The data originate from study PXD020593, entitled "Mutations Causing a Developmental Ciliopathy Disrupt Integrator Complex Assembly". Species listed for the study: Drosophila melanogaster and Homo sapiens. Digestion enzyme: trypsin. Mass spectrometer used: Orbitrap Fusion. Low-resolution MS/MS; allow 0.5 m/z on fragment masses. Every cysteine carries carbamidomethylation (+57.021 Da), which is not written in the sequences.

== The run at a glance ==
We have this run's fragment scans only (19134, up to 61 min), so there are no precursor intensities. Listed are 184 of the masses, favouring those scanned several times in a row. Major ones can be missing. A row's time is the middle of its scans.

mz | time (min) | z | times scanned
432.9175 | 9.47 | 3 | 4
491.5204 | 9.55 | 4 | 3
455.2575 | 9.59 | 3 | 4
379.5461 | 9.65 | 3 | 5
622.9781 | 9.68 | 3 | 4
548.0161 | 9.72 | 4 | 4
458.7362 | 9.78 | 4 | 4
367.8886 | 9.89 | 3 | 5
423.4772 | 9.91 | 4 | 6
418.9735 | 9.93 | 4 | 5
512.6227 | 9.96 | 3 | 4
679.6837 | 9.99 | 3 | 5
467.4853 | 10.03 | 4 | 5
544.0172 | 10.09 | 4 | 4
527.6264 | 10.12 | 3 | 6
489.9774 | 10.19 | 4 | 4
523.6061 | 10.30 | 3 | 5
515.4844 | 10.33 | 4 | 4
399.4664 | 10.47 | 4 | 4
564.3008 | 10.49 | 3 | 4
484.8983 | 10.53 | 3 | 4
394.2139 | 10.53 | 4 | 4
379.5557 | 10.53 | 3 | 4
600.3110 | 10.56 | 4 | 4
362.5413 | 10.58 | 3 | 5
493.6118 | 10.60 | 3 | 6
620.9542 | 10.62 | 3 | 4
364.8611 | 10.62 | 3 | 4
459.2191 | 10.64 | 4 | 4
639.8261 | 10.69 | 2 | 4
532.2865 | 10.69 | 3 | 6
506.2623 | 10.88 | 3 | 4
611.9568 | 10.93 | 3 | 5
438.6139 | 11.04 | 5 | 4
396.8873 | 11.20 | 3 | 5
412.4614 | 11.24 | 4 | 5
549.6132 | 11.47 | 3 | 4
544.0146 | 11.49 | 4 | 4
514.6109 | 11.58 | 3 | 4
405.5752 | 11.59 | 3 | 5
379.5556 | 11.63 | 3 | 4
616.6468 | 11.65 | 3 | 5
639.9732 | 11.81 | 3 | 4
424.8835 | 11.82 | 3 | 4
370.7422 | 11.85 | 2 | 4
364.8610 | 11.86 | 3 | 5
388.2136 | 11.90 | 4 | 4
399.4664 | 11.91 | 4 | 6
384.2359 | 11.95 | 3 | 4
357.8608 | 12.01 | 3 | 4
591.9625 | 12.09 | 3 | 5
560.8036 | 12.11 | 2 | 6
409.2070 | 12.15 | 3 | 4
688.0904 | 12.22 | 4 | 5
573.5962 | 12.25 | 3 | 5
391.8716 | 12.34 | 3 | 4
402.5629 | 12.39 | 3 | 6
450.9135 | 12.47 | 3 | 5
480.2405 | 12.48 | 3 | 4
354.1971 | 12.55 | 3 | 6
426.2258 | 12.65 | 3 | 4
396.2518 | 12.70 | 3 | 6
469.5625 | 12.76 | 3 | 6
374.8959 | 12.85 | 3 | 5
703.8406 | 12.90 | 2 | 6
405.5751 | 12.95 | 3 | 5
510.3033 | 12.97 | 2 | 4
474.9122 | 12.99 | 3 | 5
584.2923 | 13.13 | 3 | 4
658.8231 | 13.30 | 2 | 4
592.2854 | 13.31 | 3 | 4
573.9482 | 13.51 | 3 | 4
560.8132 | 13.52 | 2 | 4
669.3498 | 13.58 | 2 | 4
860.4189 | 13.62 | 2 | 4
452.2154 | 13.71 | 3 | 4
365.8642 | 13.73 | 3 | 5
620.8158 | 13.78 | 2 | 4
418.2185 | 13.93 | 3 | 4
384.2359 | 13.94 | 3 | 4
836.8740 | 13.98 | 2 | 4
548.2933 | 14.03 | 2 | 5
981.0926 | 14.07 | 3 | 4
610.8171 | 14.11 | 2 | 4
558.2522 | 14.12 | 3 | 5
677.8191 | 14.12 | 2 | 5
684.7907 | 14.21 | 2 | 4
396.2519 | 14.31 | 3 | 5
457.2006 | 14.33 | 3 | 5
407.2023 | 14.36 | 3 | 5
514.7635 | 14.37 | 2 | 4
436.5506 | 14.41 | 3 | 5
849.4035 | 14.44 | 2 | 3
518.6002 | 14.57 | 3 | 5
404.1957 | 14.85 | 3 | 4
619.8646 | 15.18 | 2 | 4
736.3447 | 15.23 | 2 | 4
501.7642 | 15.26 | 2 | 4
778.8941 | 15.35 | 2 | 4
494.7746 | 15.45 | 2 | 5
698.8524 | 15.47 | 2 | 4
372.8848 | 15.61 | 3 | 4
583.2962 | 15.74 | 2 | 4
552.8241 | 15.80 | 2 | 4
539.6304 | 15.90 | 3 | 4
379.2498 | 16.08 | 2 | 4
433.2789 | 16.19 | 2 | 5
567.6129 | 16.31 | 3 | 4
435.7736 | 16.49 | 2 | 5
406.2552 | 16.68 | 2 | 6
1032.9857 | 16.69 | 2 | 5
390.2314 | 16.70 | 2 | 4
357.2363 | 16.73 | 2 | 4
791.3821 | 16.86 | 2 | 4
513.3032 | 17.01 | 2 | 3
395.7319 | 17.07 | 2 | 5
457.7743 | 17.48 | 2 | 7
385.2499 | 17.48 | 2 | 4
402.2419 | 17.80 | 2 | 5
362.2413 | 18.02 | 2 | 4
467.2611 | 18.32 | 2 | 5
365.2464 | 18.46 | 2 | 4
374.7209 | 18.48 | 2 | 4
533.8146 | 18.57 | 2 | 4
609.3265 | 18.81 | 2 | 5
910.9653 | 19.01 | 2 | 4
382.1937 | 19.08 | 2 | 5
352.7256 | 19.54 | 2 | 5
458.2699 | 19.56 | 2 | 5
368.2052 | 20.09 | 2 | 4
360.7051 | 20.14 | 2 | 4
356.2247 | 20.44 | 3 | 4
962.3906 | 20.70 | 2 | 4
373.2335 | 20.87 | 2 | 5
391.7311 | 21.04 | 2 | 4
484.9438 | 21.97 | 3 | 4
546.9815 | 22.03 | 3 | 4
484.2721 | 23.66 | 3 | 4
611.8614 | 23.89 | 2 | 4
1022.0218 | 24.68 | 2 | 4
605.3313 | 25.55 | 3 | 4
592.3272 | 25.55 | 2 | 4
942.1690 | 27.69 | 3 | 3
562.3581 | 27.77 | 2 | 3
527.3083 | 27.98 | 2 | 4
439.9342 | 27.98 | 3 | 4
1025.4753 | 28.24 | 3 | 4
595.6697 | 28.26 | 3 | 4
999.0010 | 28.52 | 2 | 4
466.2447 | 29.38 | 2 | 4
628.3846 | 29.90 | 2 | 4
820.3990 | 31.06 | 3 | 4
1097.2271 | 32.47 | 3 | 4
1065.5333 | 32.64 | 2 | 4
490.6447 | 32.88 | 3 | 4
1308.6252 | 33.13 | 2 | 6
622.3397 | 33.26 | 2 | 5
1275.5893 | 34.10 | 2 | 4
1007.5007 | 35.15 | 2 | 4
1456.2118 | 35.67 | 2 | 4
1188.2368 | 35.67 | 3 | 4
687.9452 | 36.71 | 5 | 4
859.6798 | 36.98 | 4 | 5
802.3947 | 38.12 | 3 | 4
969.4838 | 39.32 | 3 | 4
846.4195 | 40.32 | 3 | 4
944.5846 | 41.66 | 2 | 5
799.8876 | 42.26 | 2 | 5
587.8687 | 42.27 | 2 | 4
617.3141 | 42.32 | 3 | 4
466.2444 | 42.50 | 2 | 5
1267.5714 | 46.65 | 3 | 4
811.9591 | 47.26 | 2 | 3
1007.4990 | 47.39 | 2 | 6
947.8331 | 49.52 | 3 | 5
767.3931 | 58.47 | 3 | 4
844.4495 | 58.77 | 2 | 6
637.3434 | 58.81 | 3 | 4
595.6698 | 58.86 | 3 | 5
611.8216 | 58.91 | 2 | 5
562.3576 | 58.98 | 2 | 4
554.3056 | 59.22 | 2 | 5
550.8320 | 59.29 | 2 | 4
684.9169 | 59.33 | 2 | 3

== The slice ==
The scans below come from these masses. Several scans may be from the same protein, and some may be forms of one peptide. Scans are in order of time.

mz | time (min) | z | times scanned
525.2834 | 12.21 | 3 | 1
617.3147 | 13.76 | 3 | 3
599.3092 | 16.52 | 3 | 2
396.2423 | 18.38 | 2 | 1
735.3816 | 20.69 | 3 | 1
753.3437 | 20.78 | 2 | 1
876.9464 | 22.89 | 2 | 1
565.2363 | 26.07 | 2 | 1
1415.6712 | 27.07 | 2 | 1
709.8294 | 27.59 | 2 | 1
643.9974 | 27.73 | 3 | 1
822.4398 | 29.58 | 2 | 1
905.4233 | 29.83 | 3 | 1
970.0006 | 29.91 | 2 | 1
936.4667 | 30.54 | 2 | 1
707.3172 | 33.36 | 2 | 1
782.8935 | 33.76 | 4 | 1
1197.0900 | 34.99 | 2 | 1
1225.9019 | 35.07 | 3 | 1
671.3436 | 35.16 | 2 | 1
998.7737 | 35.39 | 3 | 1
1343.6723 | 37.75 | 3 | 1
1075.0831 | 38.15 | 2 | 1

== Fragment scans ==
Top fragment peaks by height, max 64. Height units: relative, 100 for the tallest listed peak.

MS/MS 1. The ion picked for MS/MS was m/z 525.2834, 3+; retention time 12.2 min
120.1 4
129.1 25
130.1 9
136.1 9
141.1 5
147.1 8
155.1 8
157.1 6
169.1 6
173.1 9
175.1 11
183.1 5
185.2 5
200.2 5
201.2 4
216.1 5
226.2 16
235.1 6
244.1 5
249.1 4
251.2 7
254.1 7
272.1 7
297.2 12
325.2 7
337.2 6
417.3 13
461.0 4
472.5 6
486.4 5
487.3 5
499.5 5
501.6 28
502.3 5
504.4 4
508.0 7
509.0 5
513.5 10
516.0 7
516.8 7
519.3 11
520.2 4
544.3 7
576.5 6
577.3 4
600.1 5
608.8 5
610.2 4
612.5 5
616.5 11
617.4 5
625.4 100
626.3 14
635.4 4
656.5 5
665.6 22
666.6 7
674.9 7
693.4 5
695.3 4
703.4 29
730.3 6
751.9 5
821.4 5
Ion assignments: no ion series assigned
Candidate: unassigned

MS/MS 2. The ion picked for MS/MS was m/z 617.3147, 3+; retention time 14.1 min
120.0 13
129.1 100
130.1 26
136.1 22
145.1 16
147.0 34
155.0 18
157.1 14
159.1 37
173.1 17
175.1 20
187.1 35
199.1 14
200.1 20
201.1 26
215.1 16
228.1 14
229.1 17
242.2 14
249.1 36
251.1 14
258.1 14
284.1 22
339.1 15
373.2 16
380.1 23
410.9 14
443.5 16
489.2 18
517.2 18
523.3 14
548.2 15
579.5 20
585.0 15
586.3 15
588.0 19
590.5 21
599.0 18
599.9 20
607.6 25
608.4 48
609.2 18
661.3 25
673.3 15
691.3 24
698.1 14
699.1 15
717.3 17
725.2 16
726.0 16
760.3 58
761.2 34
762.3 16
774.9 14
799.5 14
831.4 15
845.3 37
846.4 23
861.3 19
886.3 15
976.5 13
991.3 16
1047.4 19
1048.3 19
Ion assignments: 175.1 (y1 +R), 661.3 (y5), 760.3 (y6 +V), 258.1 (b2 +EK), 373.2 (b3 +D), 187.1 (b3^2), 673.3 (b11^2), 717.3 (b12^2 +S), 157.1 (y1-H2O), 761.2 (y6 isotope)
Candidate: EKDIIIMSCVRSNER (45%); or TPMKSSKTDLQGSASPSK (15%)
Another sequence also explains some of the peaks.
Source protein: Regulator of nonsense transcripts 1 homolog (Upf1, Q9VYS3), if the peptide is right

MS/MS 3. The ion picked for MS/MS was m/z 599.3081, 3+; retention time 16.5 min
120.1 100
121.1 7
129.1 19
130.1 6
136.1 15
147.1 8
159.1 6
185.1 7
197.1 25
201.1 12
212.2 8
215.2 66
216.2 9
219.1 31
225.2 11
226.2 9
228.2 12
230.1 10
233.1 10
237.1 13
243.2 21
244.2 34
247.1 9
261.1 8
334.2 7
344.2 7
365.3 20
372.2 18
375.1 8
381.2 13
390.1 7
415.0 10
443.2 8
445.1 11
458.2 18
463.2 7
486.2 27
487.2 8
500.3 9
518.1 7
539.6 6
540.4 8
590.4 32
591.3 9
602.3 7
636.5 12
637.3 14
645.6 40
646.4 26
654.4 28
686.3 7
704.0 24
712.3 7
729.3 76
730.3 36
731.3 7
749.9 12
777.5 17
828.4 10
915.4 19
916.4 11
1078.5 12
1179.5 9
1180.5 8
Ion assignments: 147.1 (y1 +K), 244.2 (y2 +P), 381.2 (y3 +H), 518.1 (y4 +H), 729.3 (y6 +PN), 365.3 (y6^2), 828.4 (y7 +V), 415.0 (y7^2), 915.4 (y8 +S), 458.2 (y8^2), 1078.5 (y9 +Y), 539.6 (y9^2), 1179.5 (y10 +T), 590.4 (y10^2), 654.4 (y11^2 +Q), 704.0 (y12^2 +V), 777.5 (y13^2 +F), 243.2 (b2 +EL), 390.1 (b3 +F), 129.1 (y1-H2O), 500.3 (y4-H2O), 712.3 (y6-NH3), 645.6 (y11-H2O^2), 225.2 (b2-H2O), 372.2 (b3-H2O), 215.2 (a2), 120.1 (Imm-F), 136.1 (Imm-Y), 730.3 (y6 isotope), 916.4 (y8 isotope), 1180.5 (y10 isotope)
Candidate: ELFVQTYSVPNHHPK (99%)
Source protein: Ribosome biogenesis protein BRX1 homolog (CG11583, Q9VZE6)

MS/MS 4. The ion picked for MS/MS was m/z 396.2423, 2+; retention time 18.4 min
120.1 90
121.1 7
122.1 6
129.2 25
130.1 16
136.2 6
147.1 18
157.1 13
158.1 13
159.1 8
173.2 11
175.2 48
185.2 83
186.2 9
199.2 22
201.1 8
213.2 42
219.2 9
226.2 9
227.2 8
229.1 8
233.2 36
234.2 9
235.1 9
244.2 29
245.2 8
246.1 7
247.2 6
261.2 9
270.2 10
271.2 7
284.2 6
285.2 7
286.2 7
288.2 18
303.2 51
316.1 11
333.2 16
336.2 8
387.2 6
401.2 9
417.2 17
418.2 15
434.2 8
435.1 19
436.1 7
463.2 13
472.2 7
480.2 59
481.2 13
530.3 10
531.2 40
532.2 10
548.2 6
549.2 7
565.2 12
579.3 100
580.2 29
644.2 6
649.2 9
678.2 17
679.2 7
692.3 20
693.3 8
Ion assignments: 175.2 (y1 +R), 246.1 (y2 +A), 333.2 (y3 +S), 480.2 (y4 +F), 579.3 (y5 +V), 692.3 (y6 +L), 213.2 (b2 +VL), 157.1 (y1-H2O), 158.1 (y1-NH3), 229.1 (y2-NH3), 316.1 (y3-NH3), 463.2 (y4-NH3), 185.2 (a2), 284.2 (a3), 387.2 (precursor-H2O^2), 120.1 (Imm-F), 481.2 (y4 isotope), 580.2 (y5 isotope), 693.3 (y6 isotope)
Candidate: VLVFSAR (95%)
Source protein: Ribosome biogenesis protein BRX1 homolog (CG11583, Q9VZE6)

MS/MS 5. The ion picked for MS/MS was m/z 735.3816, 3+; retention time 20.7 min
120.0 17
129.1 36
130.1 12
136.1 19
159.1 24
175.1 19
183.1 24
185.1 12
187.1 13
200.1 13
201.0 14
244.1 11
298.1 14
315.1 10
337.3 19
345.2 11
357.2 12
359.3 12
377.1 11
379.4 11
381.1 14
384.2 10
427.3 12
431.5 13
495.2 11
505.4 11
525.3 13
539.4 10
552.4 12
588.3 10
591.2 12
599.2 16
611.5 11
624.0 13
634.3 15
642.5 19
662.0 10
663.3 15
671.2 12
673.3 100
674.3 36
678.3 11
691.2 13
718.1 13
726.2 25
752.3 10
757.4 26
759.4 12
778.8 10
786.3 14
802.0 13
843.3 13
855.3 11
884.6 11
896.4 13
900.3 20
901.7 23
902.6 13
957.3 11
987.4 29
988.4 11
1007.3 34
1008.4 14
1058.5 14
Ion assignments: 175.1 (y1 +R), 673.3 (y6), 337.3 (y6^2), 786.3 (y7 +L), 900.3 (y8 +N), 987.4 (y9 +S), 599.2 (y11^2 +PL), 663.3 (y12^2 +Q), 357.2 (b3 +KVE), 634.3 (b5 +YN), 1007.3 (b9), 244.1 (y2-H2O), 200.1 (a2), 136.1 (Imm-Y), 674.3 (y6 isotope), 988.4 (y9 isotope), 1008.4 (b9 isotope)
Candidate: KVEYNTGSQPLSNLPLSNSR (99%)
Source protein: Serine/threonine-protein kinase CG17528 (CG17528, Q7PLI7)

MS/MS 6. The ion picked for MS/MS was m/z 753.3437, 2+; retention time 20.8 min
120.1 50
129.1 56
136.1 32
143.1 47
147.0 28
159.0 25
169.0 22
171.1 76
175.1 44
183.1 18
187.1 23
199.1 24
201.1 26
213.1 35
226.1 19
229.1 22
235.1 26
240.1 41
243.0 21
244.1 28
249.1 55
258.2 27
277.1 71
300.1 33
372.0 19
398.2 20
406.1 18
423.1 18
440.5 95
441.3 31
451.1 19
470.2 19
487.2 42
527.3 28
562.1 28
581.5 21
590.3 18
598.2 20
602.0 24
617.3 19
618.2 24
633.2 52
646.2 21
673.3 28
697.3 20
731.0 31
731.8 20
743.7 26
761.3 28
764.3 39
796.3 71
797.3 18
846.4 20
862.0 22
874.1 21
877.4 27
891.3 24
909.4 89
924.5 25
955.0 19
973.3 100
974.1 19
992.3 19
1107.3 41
Ion assignments: 147.0 (y1 +K), 562.1 (y5), 633.2 (y6 +A), 764.3 (y7 +M), 877.4 (y8 +I), 992.3 (y9 +D), 1107.3 (y10 +D), 171.1 (b2 +AV), 300.1 (b3 +E), 129.1 (y1-H2O), 143.1 (a2)
Candidate: AVEVDDIMAGNDEK (99%)
Source protein: GH08712p (Snr1, Q24090)

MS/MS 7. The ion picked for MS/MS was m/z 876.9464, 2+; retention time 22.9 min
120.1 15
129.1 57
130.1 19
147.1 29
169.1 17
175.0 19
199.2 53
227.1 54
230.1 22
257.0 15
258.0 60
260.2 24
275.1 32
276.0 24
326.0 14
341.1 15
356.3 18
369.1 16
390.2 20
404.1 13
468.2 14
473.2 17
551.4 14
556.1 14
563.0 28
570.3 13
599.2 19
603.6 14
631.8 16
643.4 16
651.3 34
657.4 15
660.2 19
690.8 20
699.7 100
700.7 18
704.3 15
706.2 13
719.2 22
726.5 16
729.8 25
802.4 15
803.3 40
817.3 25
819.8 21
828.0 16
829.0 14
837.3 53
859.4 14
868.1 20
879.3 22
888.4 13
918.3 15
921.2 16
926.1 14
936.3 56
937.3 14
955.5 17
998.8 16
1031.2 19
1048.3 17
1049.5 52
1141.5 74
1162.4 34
Ion assignments: 147.1 (y1 +K), 275.1 (y2 +Q), 390.2 (y3 +D), 719.2 (y6 +TLD), 879.3 (y7 +C), 936.3 (y8 +G), 1049.5 (y9 +L), 1162.4 (y10 +L), 704.3 (b6), 817.3 (b7 +L), 129.1 (y1-H2O), 257.0 (y2-H2O), 918.3 (y8-H2O), 258.0 (b2-H2O), 868.1 (precursor-H2O^2), 120.1 (Imm-F), 937.3 (y8 isotope)
Candidate: KFESVLLGCTLDDQK (99%)
Source protein: RE70822p (BAG2, Q9VUQ1)

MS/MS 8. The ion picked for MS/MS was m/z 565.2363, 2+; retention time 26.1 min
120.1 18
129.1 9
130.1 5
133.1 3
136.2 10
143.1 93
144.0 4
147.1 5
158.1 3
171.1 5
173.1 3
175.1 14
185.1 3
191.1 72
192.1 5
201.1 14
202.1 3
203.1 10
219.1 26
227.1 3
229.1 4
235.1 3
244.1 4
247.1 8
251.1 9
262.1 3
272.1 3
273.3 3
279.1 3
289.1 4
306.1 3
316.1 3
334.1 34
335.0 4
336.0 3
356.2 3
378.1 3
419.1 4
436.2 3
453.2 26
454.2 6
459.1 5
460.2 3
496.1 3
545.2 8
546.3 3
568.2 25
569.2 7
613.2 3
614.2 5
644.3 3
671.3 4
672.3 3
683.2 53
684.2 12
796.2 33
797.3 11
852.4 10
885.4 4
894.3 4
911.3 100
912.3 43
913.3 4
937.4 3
Ion assignments: 175.1 (y1 +R), 453.2 (y3 +FM), 568.2 (y4 +D), 683.2 (y5 +D), 796.2 (y6 +I), 911.3 (y7 +D), 219.1 (b2 +SM), 334.1 (b3 +D), 158.1 (y1-NH3), 289.1 (y2-NH3), 436.2 (y3-NH3), 201.1 (b2-H2O), 316.1 (b3-H2O), 191.1 (a2), 419.1 (a4), 120.1 (Imm-F), 454.2 (y3 isotope), 569.2 (y4 isotope), 684.2 (y5 isotope), 797.3 (y6 isotope), 912.3 (y7 isotope)
Candidate: SMDIDDFMR (99%)
Source protein: Probable dimethyladenosine transferase (CG11837, Q9VAQ5)

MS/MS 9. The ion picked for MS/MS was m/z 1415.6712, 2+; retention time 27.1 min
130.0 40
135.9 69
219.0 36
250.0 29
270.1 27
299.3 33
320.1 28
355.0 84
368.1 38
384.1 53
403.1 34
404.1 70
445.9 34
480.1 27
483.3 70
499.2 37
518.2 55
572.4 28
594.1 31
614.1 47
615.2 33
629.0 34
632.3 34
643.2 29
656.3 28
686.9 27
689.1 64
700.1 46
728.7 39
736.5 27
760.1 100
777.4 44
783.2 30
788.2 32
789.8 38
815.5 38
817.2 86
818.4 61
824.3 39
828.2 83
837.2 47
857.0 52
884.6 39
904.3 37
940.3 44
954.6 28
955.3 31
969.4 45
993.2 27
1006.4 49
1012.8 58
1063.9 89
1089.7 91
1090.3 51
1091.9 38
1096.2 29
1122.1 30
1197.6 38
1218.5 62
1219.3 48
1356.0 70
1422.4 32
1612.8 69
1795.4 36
Ion assignments: 404.1 (y3 +WAK), 518.2 (y4 +N), 632.3 (y5 +N), 689.1 (y6 +G), 760.1 (y7 +A), 817.2 (y8 +G), 904.3 (y9 +S), 1612.8 (y15), 1006.4 (b9), 1218.5 (b11 +PD), 614.1 (y5-H2O), 572.4 (b6-H2O), 135.9 (Imm-Y), 1219.3 (b11 isotope)
Candidate: SGPYGQLFRPDNFVYGQSGAGNNWAK (90%)
Source protein: Tubulin beta-3 chain (betaTub60D, P08841)

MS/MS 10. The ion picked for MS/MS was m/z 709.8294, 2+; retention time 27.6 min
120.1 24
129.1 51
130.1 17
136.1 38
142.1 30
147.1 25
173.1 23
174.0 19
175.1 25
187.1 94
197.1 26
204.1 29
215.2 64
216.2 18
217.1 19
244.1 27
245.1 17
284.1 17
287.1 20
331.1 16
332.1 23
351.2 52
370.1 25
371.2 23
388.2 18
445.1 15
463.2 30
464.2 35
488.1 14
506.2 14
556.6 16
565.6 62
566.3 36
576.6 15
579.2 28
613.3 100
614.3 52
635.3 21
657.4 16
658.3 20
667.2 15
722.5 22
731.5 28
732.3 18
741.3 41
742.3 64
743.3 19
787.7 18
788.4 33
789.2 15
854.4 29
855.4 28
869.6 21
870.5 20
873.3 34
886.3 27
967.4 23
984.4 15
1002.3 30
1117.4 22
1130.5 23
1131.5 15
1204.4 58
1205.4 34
Ion assignments: 147.1 (y1 +K), 204.1 (y2 +G), 351.2 (y3 +F), 464.2 (y4 +I), 579.2 (y5 +D), 742.3 (y6 +Y), 873.3 (y7 +M), 1002.3 (y8 +E), 1117.4 (y9 +D), 1204.4 (y10 +S), 215.2 (b2 +IT), 129.1 (y1-H2O), 984.4 (y8-H2O), 197.1 (b2-H2O), 284.1 (b3-H2O), 187.1 (a2), 120.1 (Imm-F), 136.1 (Imm-Y), 743.3 (y6 isotope), 1205.4 (y10 isotope)
Candidate: ITSDEMYDIFGK (99%)
Source protein: Splicing factor 3B subunit 6 (Sf3b6, Q9VRV7)

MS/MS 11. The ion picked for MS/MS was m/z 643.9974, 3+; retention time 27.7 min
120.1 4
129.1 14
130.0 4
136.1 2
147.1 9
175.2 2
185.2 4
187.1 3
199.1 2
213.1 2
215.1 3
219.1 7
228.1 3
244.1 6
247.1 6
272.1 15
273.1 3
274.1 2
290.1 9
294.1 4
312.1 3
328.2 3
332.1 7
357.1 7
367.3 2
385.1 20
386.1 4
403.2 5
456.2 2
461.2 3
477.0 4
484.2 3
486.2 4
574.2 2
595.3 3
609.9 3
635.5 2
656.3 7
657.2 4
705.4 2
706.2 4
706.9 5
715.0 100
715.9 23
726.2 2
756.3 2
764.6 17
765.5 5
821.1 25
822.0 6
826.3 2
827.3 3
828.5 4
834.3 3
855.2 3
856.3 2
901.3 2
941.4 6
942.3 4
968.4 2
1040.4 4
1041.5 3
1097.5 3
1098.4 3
Ion assignments: 147.1 (y1 +K), 332.1 (y3 +GQ), 461.2 (y4 +E), 574.2 (y5 +L), 834.3 (y7 +ME), 609.9 (y10^2 +RLD), 715.0 (y12^2 +PI), 764.6 (y13^2 +V), 821.1 (y14^2 +L), 290.1 (b2 +EC), 403.2 (b3 +L), 828.5 (b14^2), 129.1 (y1-H2O), 272.1 (b2-H2O), 385.1 (b3-H2O), 484.2 (b4-H2O), 386.1 (b3-H2O isotope)
Candidate: ECLVPIRLDMELEGQK (99%)
Source protein: GH08712p (Snr1, Q24090)

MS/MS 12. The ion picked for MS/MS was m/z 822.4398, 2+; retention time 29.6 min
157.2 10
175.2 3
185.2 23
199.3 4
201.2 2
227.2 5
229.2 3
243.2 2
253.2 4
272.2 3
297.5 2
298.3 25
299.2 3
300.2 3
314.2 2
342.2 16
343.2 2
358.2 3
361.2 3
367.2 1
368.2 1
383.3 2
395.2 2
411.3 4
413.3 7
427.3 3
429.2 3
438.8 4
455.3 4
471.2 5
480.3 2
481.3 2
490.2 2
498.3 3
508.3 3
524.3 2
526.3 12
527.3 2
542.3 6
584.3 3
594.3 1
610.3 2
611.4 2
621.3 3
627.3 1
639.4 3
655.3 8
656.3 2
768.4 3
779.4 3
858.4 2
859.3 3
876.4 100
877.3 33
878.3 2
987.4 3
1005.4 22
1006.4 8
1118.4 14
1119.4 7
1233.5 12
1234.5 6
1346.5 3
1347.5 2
Ion assignments: 175.2 (y1 +R), 361.2 (y3 +SV), 490.2 (y4 +E), 779.4 (y7 +GTM), 876.4 (y8 +P), 438.8 (y8^2), 1005.4 (y9 +E), 1118.4 (y10 +L), 1233.5 (y11 +D), 1346.5 (y12 +L), 185.2 (b2 +AI), 298.3 (b3 +L), 411.3 (b4 +L), 526.3 (b5 +D), 639.4 (b6 +L), 768.4 (b7 +E), 858.4 (y8-H2O), 859.3 (y8-NH3), 987.4 (y9-H2O), 508.3 (b5-H2O), 383.3 (a4), 498.3 (a5), 157.2 (a2 or y1-H2O), 527.3 (b5 isotope), 877.3 (y8 isotope), 1006.4 (y9 isotope), 1119.4 (y10 isotope), 1234.5 (y11 isotope), 1347.5 (y12 isotope)
Candidate: AILLDLEPGTMESVR (99%)
Source protein: Tubulin beta-3 chain (betaTub60D, P08841)

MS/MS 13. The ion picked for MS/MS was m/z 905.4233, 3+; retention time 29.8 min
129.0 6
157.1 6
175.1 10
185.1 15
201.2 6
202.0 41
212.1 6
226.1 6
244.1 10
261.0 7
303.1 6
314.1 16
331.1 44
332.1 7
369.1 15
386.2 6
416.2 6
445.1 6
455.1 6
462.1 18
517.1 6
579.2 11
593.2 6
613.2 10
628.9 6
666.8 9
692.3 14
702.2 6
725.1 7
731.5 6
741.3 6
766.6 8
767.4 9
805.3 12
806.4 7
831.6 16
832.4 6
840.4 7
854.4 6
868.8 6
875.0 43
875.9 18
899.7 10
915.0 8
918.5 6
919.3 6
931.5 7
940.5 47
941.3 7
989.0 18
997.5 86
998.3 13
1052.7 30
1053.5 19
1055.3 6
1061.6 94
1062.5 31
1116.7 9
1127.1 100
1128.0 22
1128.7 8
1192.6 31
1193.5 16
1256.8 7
Ion assignments: 175.1 (y1 +R), 303.1 (y2 +Q), 416.2 (y3 +L), 579.2 (y4 +Y), 692.3 (y5 +L), 805.3 (y6 +I), 918.5 (y7 +I), 666.8 (y10^2 +REE), 731.5 (y11^2 +E), 766.6 (y12^2 +A), 831.6 (y13^2 +E), 875.0 (y14^2 +S), 940.5 (y15^2 +M), 997.5 (y16^2 +N), 1061.6 (y17^2 +Q), 1127.1 (y18^2 +M), 1192.6 (y19^2 +M), 202.0 (b2 +SN), 331.1 (b3 +E), 462.1 (b4 +M), 593.2 (b5 +M), 157.1 (y1-H2O), 931.5 (y15-H2O^2), 1052.7 (y17-H2O^2), 185.1 (b2-NH3), 314.1 (b3-NH3), 445.1 (b4-NH3), 989.0 (y16-NH3^2 or y16-H2O^2), 899.7 (precursor-H2O^3), 806.4 (y6 isotope)
Candidate: SNEMMQNMSEAEREEIILYLQR (99%)
Source protein: RE70822p (BAG2, Q9VUQ1)

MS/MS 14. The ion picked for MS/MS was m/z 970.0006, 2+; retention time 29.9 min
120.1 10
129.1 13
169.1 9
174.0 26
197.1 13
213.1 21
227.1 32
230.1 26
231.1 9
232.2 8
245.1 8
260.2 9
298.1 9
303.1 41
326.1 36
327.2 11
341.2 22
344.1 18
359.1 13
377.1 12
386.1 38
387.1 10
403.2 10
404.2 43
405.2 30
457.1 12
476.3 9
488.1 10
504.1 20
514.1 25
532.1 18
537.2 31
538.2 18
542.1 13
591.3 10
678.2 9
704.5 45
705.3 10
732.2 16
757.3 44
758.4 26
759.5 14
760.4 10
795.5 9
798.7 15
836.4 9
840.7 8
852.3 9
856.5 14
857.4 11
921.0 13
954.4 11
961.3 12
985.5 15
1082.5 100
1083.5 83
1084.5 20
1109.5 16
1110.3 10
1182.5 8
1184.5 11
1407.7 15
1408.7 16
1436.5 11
Ion assignments: 757.3 (y6), 856.5 (y7 +V), 985.5 (y8 +E), 1082.5 (y9 +P), 542.1 (y9^2), 591.3 (y10^2 +V), 1407.7 (y12 +PE), 704.5 (y12^2), 174.0 (b1 +[Acetyl]-M), 303.1 (b2 +E), 404.2 (b3 +T), 532.1 (b4 +Q), 954.4 (b8), 1182.5 (b10 +EV), 129.1 (y1-H2O), 386.1 (b3-H2O), 514.1 (b4-H2O), 504.1 (a4), 961.3 (precursor-H2O^2), 120.1 (Imm-F), 387.1 (b3-H2O isotope), 1408.7 (y12 isotope)
Candidate: [Acetyl]-METQPEVPEVPLRPFK (99%)
Source protein: Transcription initiation factor TFIID subunit 2 (Taf2, Q24325)

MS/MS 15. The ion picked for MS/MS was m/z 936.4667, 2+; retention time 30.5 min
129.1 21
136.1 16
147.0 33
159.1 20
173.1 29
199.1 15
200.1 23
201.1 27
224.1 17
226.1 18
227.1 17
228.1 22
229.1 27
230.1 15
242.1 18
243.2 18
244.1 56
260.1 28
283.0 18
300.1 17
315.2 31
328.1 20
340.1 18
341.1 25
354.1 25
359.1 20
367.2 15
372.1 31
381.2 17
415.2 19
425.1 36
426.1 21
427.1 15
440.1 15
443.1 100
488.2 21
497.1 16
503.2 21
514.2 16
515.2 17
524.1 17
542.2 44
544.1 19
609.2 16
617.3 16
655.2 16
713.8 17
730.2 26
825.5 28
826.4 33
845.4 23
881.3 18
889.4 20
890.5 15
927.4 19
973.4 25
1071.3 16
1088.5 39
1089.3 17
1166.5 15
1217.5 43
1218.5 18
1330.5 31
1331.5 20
Ion assignments: 147.0 (y1 +K), 260.1 (y2 +L), 359.1 (y3 +V), 488.2 (y4 +E), 617.3 (y5 +E), 730.2 (y6 +I), 845.4 (y7 +D), 973.4 (y8 +Q), 1088.5 (y9 +D), 1217.5 (y10 +E), 609.2 (y10^2), 1330.5 (y11 +L), 173.1 (b2 +DG), 244.1 (b3 +A), 315.2 (b4 +A), 372.1 (b5 +G), 443.1 (b6 +A), 542.2 (b7 +V), 655.2 (b8 +L), 129.1 (y1-H2O), 242.1 (y2-H2O), 341.1 (y3-H2O), 226.1 (b3-H2O), 354.1 (b5-H2O), 425.1 (b6-H2O), 881.3 (b10-H2O), 415.2 (a6), 514.2 (a7), 927.4 (precursor-H2O^2), 1218.5 (y10 isotope), 1331.5 (y11 isotope)
Candidate: DGAAGAVLEDQDIEEVLK (99%)
Source protein: Non-specific lethal 1, isoform M (nsl1, E2QD16)

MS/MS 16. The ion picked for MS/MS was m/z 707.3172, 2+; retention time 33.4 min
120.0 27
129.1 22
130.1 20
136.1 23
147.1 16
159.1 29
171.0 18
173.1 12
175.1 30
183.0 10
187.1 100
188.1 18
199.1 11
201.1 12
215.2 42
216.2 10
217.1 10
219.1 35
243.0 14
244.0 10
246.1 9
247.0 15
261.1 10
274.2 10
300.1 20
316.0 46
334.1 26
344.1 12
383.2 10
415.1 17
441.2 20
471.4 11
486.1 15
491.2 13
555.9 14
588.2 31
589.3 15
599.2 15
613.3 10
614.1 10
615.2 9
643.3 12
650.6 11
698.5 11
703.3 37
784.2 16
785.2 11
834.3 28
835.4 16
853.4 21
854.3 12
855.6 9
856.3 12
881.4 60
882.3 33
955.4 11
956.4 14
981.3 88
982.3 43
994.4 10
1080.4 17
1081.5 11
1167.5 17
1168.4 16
Ion assignments: 175.1 (y1 +R), 274.2 (y2 +V), 588.2 (y4 +QW), 703.3 (y5 +D), 834.3 (y6 +M), 981.3 (y7 +F), 491.2 (y7^2), 1080.4 (y8 +V), 1167.5 (y9 +S), 247.0 (b2 +DM), 334.1 (b3 +S), 316.0 (b3-H2O), 415.1 (b4-H2O), 219.1 (a2), 698.5 (precursor-H2O^2), 120.0 (Imm-F), 159.1 (Imm-W), 589.3 (y4 isotope), 835.4 (y6 isotope), 982.3 (y7 isotope), 1081.5 (y8 isotope)
Candidate: DMSVFMDQWVR (99%)
Source protein: Transcription initiation factor TFIID subunit 2 (Taf2, Q24325)

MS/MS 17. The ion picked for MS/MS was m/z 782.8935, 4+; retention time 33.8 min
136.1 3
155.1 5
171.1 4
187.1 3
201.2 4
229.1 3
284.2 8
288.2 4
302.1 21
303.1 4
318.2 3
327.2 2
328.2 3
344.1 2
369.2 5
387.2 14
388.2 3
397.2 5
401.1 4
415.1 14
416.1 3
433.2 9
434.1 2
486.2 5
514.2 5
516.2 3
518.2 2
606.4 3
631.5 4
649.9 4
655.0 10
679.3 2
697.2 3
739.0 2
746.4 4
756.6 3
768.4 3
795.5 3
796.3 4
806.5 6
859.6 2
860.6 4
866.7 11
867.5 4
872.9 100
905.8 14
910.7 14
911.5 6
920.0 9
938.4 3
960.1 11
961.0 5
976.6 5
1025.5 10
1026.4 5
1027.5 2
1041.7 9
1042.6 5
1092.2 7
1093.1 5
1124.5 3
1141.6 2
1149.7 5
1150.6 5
Ion assignments: 288.2 (y2 +LR), 518.2 (y4 +TE), 655.0 (y5 +H), 768.4 (y6 +L), 938.4 (y8 +GL), 1025.5 (y9 +S), 910.7 (y16^2), 960.1 (y17^2 +V), 1041.7 (y18^2 +Y), 1092.2 (y19^2 +T), 1149.7 (y20^2 +D), 872.9 (y23^3 +PGY), 905.8 (y24^3 +V), 187.1 (b2 +AD), 302.1 (b3 +D), 415.1 (b4 +I), 514.2 (b5 +V), 284.2 (b3-H2O), 387.2 (a4), 866.7 (y23-H2O^3 or y23-NH3^3), 136.1 (Imm-Y), 416.1 (b4 isotope), 1026.4 (y9 isotope)
Candidate: ADDIVPGYDTYVTNELTHVSGLLHTELR (99%)
Source protein: Non-specific lethal 1, isoform M (nsl1, E2QD16)

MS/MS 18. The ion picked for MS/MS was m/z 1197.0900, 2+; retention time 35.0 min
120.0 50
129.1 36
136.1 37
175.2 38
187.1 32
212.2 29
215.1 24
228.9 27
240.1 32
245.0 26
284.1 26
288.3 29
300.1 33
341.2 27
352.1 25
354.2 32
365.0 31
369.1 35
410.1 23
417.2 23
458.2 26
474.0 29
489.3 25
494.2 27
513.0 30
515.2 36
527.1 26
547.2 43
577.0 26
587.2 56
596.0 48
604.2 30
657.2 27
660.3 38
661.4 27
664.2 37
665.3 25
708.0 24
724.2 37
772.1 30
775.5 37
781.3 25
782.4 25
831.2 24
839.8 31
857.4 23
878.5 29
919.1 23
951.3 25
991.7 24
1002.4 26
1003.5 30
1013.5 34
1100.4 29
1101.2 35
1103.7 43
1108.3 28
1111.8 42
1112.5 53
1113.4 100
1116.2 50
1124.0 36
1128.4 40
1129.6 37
Ion assignments: 175.2 (y1 +R), 288.3 (y2 +I), 547.2 (y4 +CV), 660.3 (y5 +L), 775.5 (y6 +D), 1002.4 (y8 +NI), 187.1 (b2 +DA), 300.1 (b3 +I), 458.2 (b5 +AS), 515.2 (b6 +G), 1103.7 (b11), 857.4 (b9-H2O), 120.0 (Imm-F)
Candidate: DAIASGVFNDLGSGSNIDLCVIR (99%)
Source protein: Proteasome subunit beta (Prosbeta2, Q9VUJ1)

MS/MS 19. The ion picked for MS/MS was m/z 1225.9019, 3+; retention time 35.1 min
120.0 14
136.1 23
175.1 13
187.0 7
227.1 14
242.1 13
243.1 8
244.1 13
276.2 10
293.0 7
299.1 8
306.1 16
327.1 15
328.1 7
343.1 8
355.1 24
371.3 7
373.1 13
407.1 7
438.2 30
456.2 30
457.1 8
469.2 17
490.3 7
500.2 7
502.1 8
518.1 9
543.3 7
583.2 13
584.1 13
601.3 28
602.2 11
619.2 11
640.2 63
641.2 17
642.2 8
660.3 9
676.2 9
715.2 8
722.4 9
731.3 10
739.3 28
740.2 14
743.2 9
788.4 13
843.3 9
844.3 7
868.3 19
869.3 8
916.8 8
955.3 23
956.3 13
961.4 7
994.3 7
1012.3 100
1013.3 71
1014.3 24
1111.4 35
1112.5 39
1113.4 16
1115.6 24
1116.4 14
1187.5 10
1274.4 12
Ion assignments: 175.1 (y1 +R), 306.1 (y2 +M), 469.2 (y3 +Y), 583.2 (y4 +N), 640.2 (y5 +G), 739.3 (y6 +V), 868.3 (y7 +E), 955.3 (y8 +S), 1012.3 (y9 +G), 1111.4 (y10 +V), 1274.4 (y11 +Y), 227.1 (b2 +[Acetyl]-AL), 355.1 (b3 +Q), 456.2 (b4 +T), 619.2 (b5 +Y), 676.2 (b6 +G), 1115.6 (b10), 731.3 (b13^2 +AFQ), 916.8 (b16^2 +LEE), 994.3 (y9-H2O), 438.2 (b4-H2O), 601.3 (b5-H2O), 327.1 (a3), 120.0 (Imm-F), 136.1 (Imm-Y), 457.1 (b4 isotope), 641.2 (y5 isotope), 740.2 (y6 isotope), 869.3 (y7 isotope), 956.3 (y8 isotope), 1013.3 (y9 isotope)
Candidate: [Acetyl]-ALQTYGDKPVAFQLEEGGEYYYVGSEVGNYMR (99%)
Source protein: GH08712p (Snr1, Q24090)

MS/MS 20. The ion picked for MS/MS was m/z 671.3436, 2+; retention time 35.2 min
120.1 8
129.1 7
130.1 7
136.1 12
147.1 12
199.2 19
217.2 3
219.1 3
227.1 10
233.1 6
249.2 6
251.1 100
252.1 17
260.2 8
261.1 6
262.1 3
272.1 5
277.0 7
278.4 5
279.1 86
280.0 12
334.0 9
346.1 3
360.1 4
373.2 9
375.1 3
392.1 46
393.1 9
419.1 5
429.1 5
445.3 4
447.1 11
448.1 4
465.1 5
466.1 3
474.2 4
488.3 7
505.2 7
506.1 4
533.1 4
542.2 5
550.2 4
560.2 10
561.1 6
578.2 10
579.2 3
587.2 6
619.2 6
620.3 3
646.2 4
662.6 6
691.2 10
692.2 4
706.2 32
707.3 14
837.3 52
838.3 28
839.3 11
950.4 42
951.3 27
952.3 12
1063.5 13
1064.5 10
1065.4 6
Ion assignments: 147.1 (y1 +K), 260.2 (y2 +I), 373.2 (y3 +L), 488.3 (y4 +D), 619.2 (y5 +M), 706.2 (y6 +S), 837.3 (y7 +M), 419.1 (y7^2), 950.4 (y8 +L), 1063.5 (y9 +L), 279.1 (b2 +DY), 392.1 (b3 +L), 505.2 (b4 +L), 129.1 (y1-H2O), 130.1 (y1-NH3), 251.1 (a2), 136.1 (Imm-Y), 393.1 (b3 isotope), 707.3 (y6 isotope), 838.3 (y7 isotope), 951.3 (y8 isotope), 1064.5 (y9 isotope)
Candidate: DYLLMSMDLIK (99%)
Source protein: RE70822p (BAG2, Q9VUQ1)

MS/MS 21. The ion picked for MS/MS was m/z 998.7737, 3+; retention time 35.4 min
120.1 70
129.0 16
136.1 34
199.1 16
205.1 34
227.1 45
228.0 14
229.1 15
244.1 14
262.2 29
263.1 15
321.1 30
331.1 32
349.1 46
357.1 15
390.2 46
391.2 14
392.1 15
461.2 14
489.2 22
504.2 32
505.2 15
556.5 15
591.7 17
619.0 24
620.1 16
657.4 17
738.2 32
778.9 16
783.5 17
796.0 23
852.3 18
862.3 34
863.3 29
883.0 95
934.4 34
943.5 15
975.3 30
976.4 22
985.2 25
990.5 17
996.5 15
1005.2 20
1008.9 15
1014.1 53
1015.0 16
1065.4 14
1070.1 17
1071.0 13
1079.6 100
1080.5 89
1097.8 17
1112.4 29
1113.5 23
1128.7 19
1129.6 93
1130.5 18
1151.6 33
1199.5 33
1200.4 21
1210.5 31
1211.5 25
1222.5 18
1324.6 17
Ion assignments: 390.2 (y3 +NTR), 504.2 (y4 +N), 862.3 (y7 +NED), 975.3 (y8 +L), 1112.4 (y9 +H), 1199.5 (y10 +S), 796.0 (y13^2 +DYL), 852.3 (y14^2 +I), 934.4 (y15^2 +Y), 1014.1 (y16^2 +C), 1079.6 (y17^2 +M), 1210.5 (y19^2 +YV), 883.0 (y21^3 +PE), 205.1 (b2 +FG), 262.2 (b3 +G), 349.1 (b4 +S), 331.1 (b4-H2O), 321.1 (a4), 738.2 (b7 or y12^2), 120.1 (Imm-F), 136.1 (Imm-Y), 391.2 (y3 isotope), 976.4 (y8 isotope), 1113.5 (y9 isotope), 1200.4 (y10 isotope)
Candidate: FGGSPEYVMCYIDYLSHLNEDNNTR (99%)
Source protein: Protein suppressor of forked (su(f), P25991)

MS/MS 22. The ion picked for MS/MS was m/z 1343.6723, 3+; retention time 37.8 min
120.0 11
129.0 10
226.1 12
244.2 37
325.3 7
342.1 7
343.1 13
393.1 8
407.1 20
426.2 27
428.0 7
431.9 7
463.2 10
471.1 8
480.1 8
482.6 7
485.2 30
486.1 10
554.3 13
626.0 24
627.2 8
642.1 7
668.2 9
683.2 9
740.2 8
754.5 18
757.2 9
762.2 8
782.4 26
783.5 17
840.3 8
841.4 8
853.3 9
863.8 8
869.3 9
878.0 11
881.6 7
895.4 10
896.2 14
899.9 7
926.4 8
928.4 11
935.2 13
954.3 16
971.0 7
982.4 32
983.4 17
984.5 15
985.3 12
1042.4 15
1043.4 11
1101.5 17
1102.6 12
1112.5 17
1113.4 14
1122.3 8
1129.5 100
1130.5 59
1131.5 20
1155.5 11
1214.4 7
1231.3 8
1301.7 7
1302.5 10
Ion assignments: no ion series assigned
Candidate: unidentified

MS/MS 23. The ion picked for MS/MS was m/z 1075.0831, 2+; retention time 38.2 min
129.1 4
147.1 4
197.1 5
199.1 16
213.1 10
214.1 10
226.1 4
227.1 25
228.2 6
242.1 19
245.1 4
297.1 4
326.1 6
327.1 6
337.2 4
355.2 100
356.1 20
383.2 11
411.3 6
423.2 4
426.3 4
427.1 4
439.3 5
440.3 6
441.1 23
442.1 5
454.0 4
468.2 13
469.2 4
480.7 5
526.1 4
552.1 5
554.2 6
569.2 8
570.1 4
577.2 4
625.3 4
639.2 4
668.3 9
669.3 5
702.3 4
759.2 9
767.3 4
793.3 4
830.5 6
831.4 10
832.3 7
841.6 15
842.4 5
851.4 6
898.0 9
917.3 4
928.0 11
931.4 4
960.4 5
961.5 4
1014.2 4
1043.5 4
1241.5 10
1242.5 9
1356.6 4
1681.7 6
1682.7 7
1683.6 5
Ion assignments: 147.1 (y1 +K), 441.1 (y3 +YM), 569.2 (y4 +Q), 668.3 (y5 +V), 831.4 (y6 +Y), 1043.5 (y8 +LV), 1241.5 (y10 +PT), 1356.6 (y11 +D), 1681.7 (y14 +PDI), 841.6 (y14^2), 898.0 (y15^2 +L), 227.1 (b2 +LL), 355.2 (b3 +Q), 468.2 (b4 +L), 129.1 (y1-H2O), 423.2 (y3-H2O), 552.1 (y4-NH3), 337.2 (b3-H2O), 199.1 (a2), 327.1 (a3), 440.3 (a4), 356.1 (b3 isotope), 442.1 (y3 isotope), 469.2 (b4 isotope), 570.1 (y4 isotope), 669.3 (y5 isotope), 832.3 (y6 isotope), 1242.5 (y10 isotope), 1682.7 (y14 isotope)
Candidate: LLQLPDIDPTLVYVQYMK (99%)
Source protein: Protein suppressor of forked (su(f), P25991)

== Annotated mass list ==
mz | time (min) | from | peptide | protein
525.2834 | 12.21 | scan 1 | not assigned | -
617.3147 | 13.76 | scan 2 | EKDIIIMSCVRSNER (only a guess) | Upf1, if the peptide is right
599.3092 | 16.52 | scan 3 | ELFVQTYSVPNHHPK | CG11583
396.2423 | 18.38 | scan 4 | VLVFSAR | CG11583
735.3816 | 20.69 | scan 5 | KVEYNTGSQPLSNLPLSNSR | CG17528
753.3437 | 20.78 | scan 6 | AVEVDDIMAGNDEK | Snr1
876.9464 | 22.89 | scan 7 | KFESVLLGCTLDDQK | BAG2
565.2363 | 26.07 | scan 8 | SMDIDDFMR | CG11837
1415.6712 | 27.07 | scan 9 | SGPYGQLFRPDNFVYGQSGAGNNWAK | betaTub60D
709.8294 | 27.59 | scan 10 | ITSDEMYDIFGK | Sf3b6
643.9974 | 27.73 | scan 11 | ECLVPIRLDMELEGQK | Snr1
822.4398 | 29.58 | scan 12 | AILLDLEPGTMESVR | betaTub60D
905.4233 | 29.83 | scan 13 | SNEMMQNMSEAEREEIILYLQR | BAG2
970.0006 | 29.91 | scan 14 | [Acetyl]-METQPEVPEVPLRPFK | Taf2
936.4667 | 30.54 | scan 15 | DGAAGAVLEDQDIEEVLK | nsl1
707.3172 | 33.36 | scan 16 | DMSVFMDQWVR | Taf2
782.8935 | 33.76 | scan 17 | ADDIVPGYDTYVTNELTHVSGLLHTELR | nsl1
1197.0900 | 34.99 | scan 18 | DAIASGVFNDLGSGSNIDLCVIR | Prosbeta2
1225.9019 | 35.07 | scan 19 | [Acetyl]-ALQTYGDKPVAFQLEEGGEYYYVGSEVGNYMR | Snr1
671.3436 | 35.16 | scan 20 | DYLLMSMDLIK | BAG2
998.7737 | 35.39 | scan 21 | FGGSPEYVMCYIDYLSHLNEDNNTR | su(f)
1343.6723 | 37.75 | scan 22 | not assigned | -
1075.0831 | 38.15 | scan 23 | LLQLPDIDPTLVYVQYMK | su(f)

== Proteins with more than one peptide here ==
- Scans 3 and 4: 2 peptides of Ribosome biogenesis protein BRX1 homolog (CG11583, Q9VZE6). These scans cover residues 52-58 and 175-189 of its 359 residues.
- Scans 6, 11 and 19: 3 peptides of GH08712p (Snr1, Q24090). These scans cover residues 2-33, 78-91 and 168-183 of its 370 residues.
- Scans 7, 13 and 20: 3 peptides of RE70822p (BAG2, Q9VUQ1). These scans cover residues 103-135 and 214-228 of its 248 residues.
- Scans 9 and 12: 2 peptides of Tubulin beta-3 chain (betaTub60D, P08841). These scans cover residues 69-109 of its 454 residues.
- Scans 14 and 16: 2 peptides of Transcription initiation factor TFIID subunit 2 (Taf2, Q24325). These scans cover residues 1-16 and 517-527 of its 1221 residues.
- Scans 15 and 17: 2 peptides of Non-specific lethal 1, isoform M (nsl1, E2QD16). These scans cover residues 299-316 and 577-604 of its 1570 residues.
- Scans 21 and 23: 2 peptides of Protein suppressor of forked (su(f), P25991). These scans cover residues 399-416 and 473-497 of its 765 residues.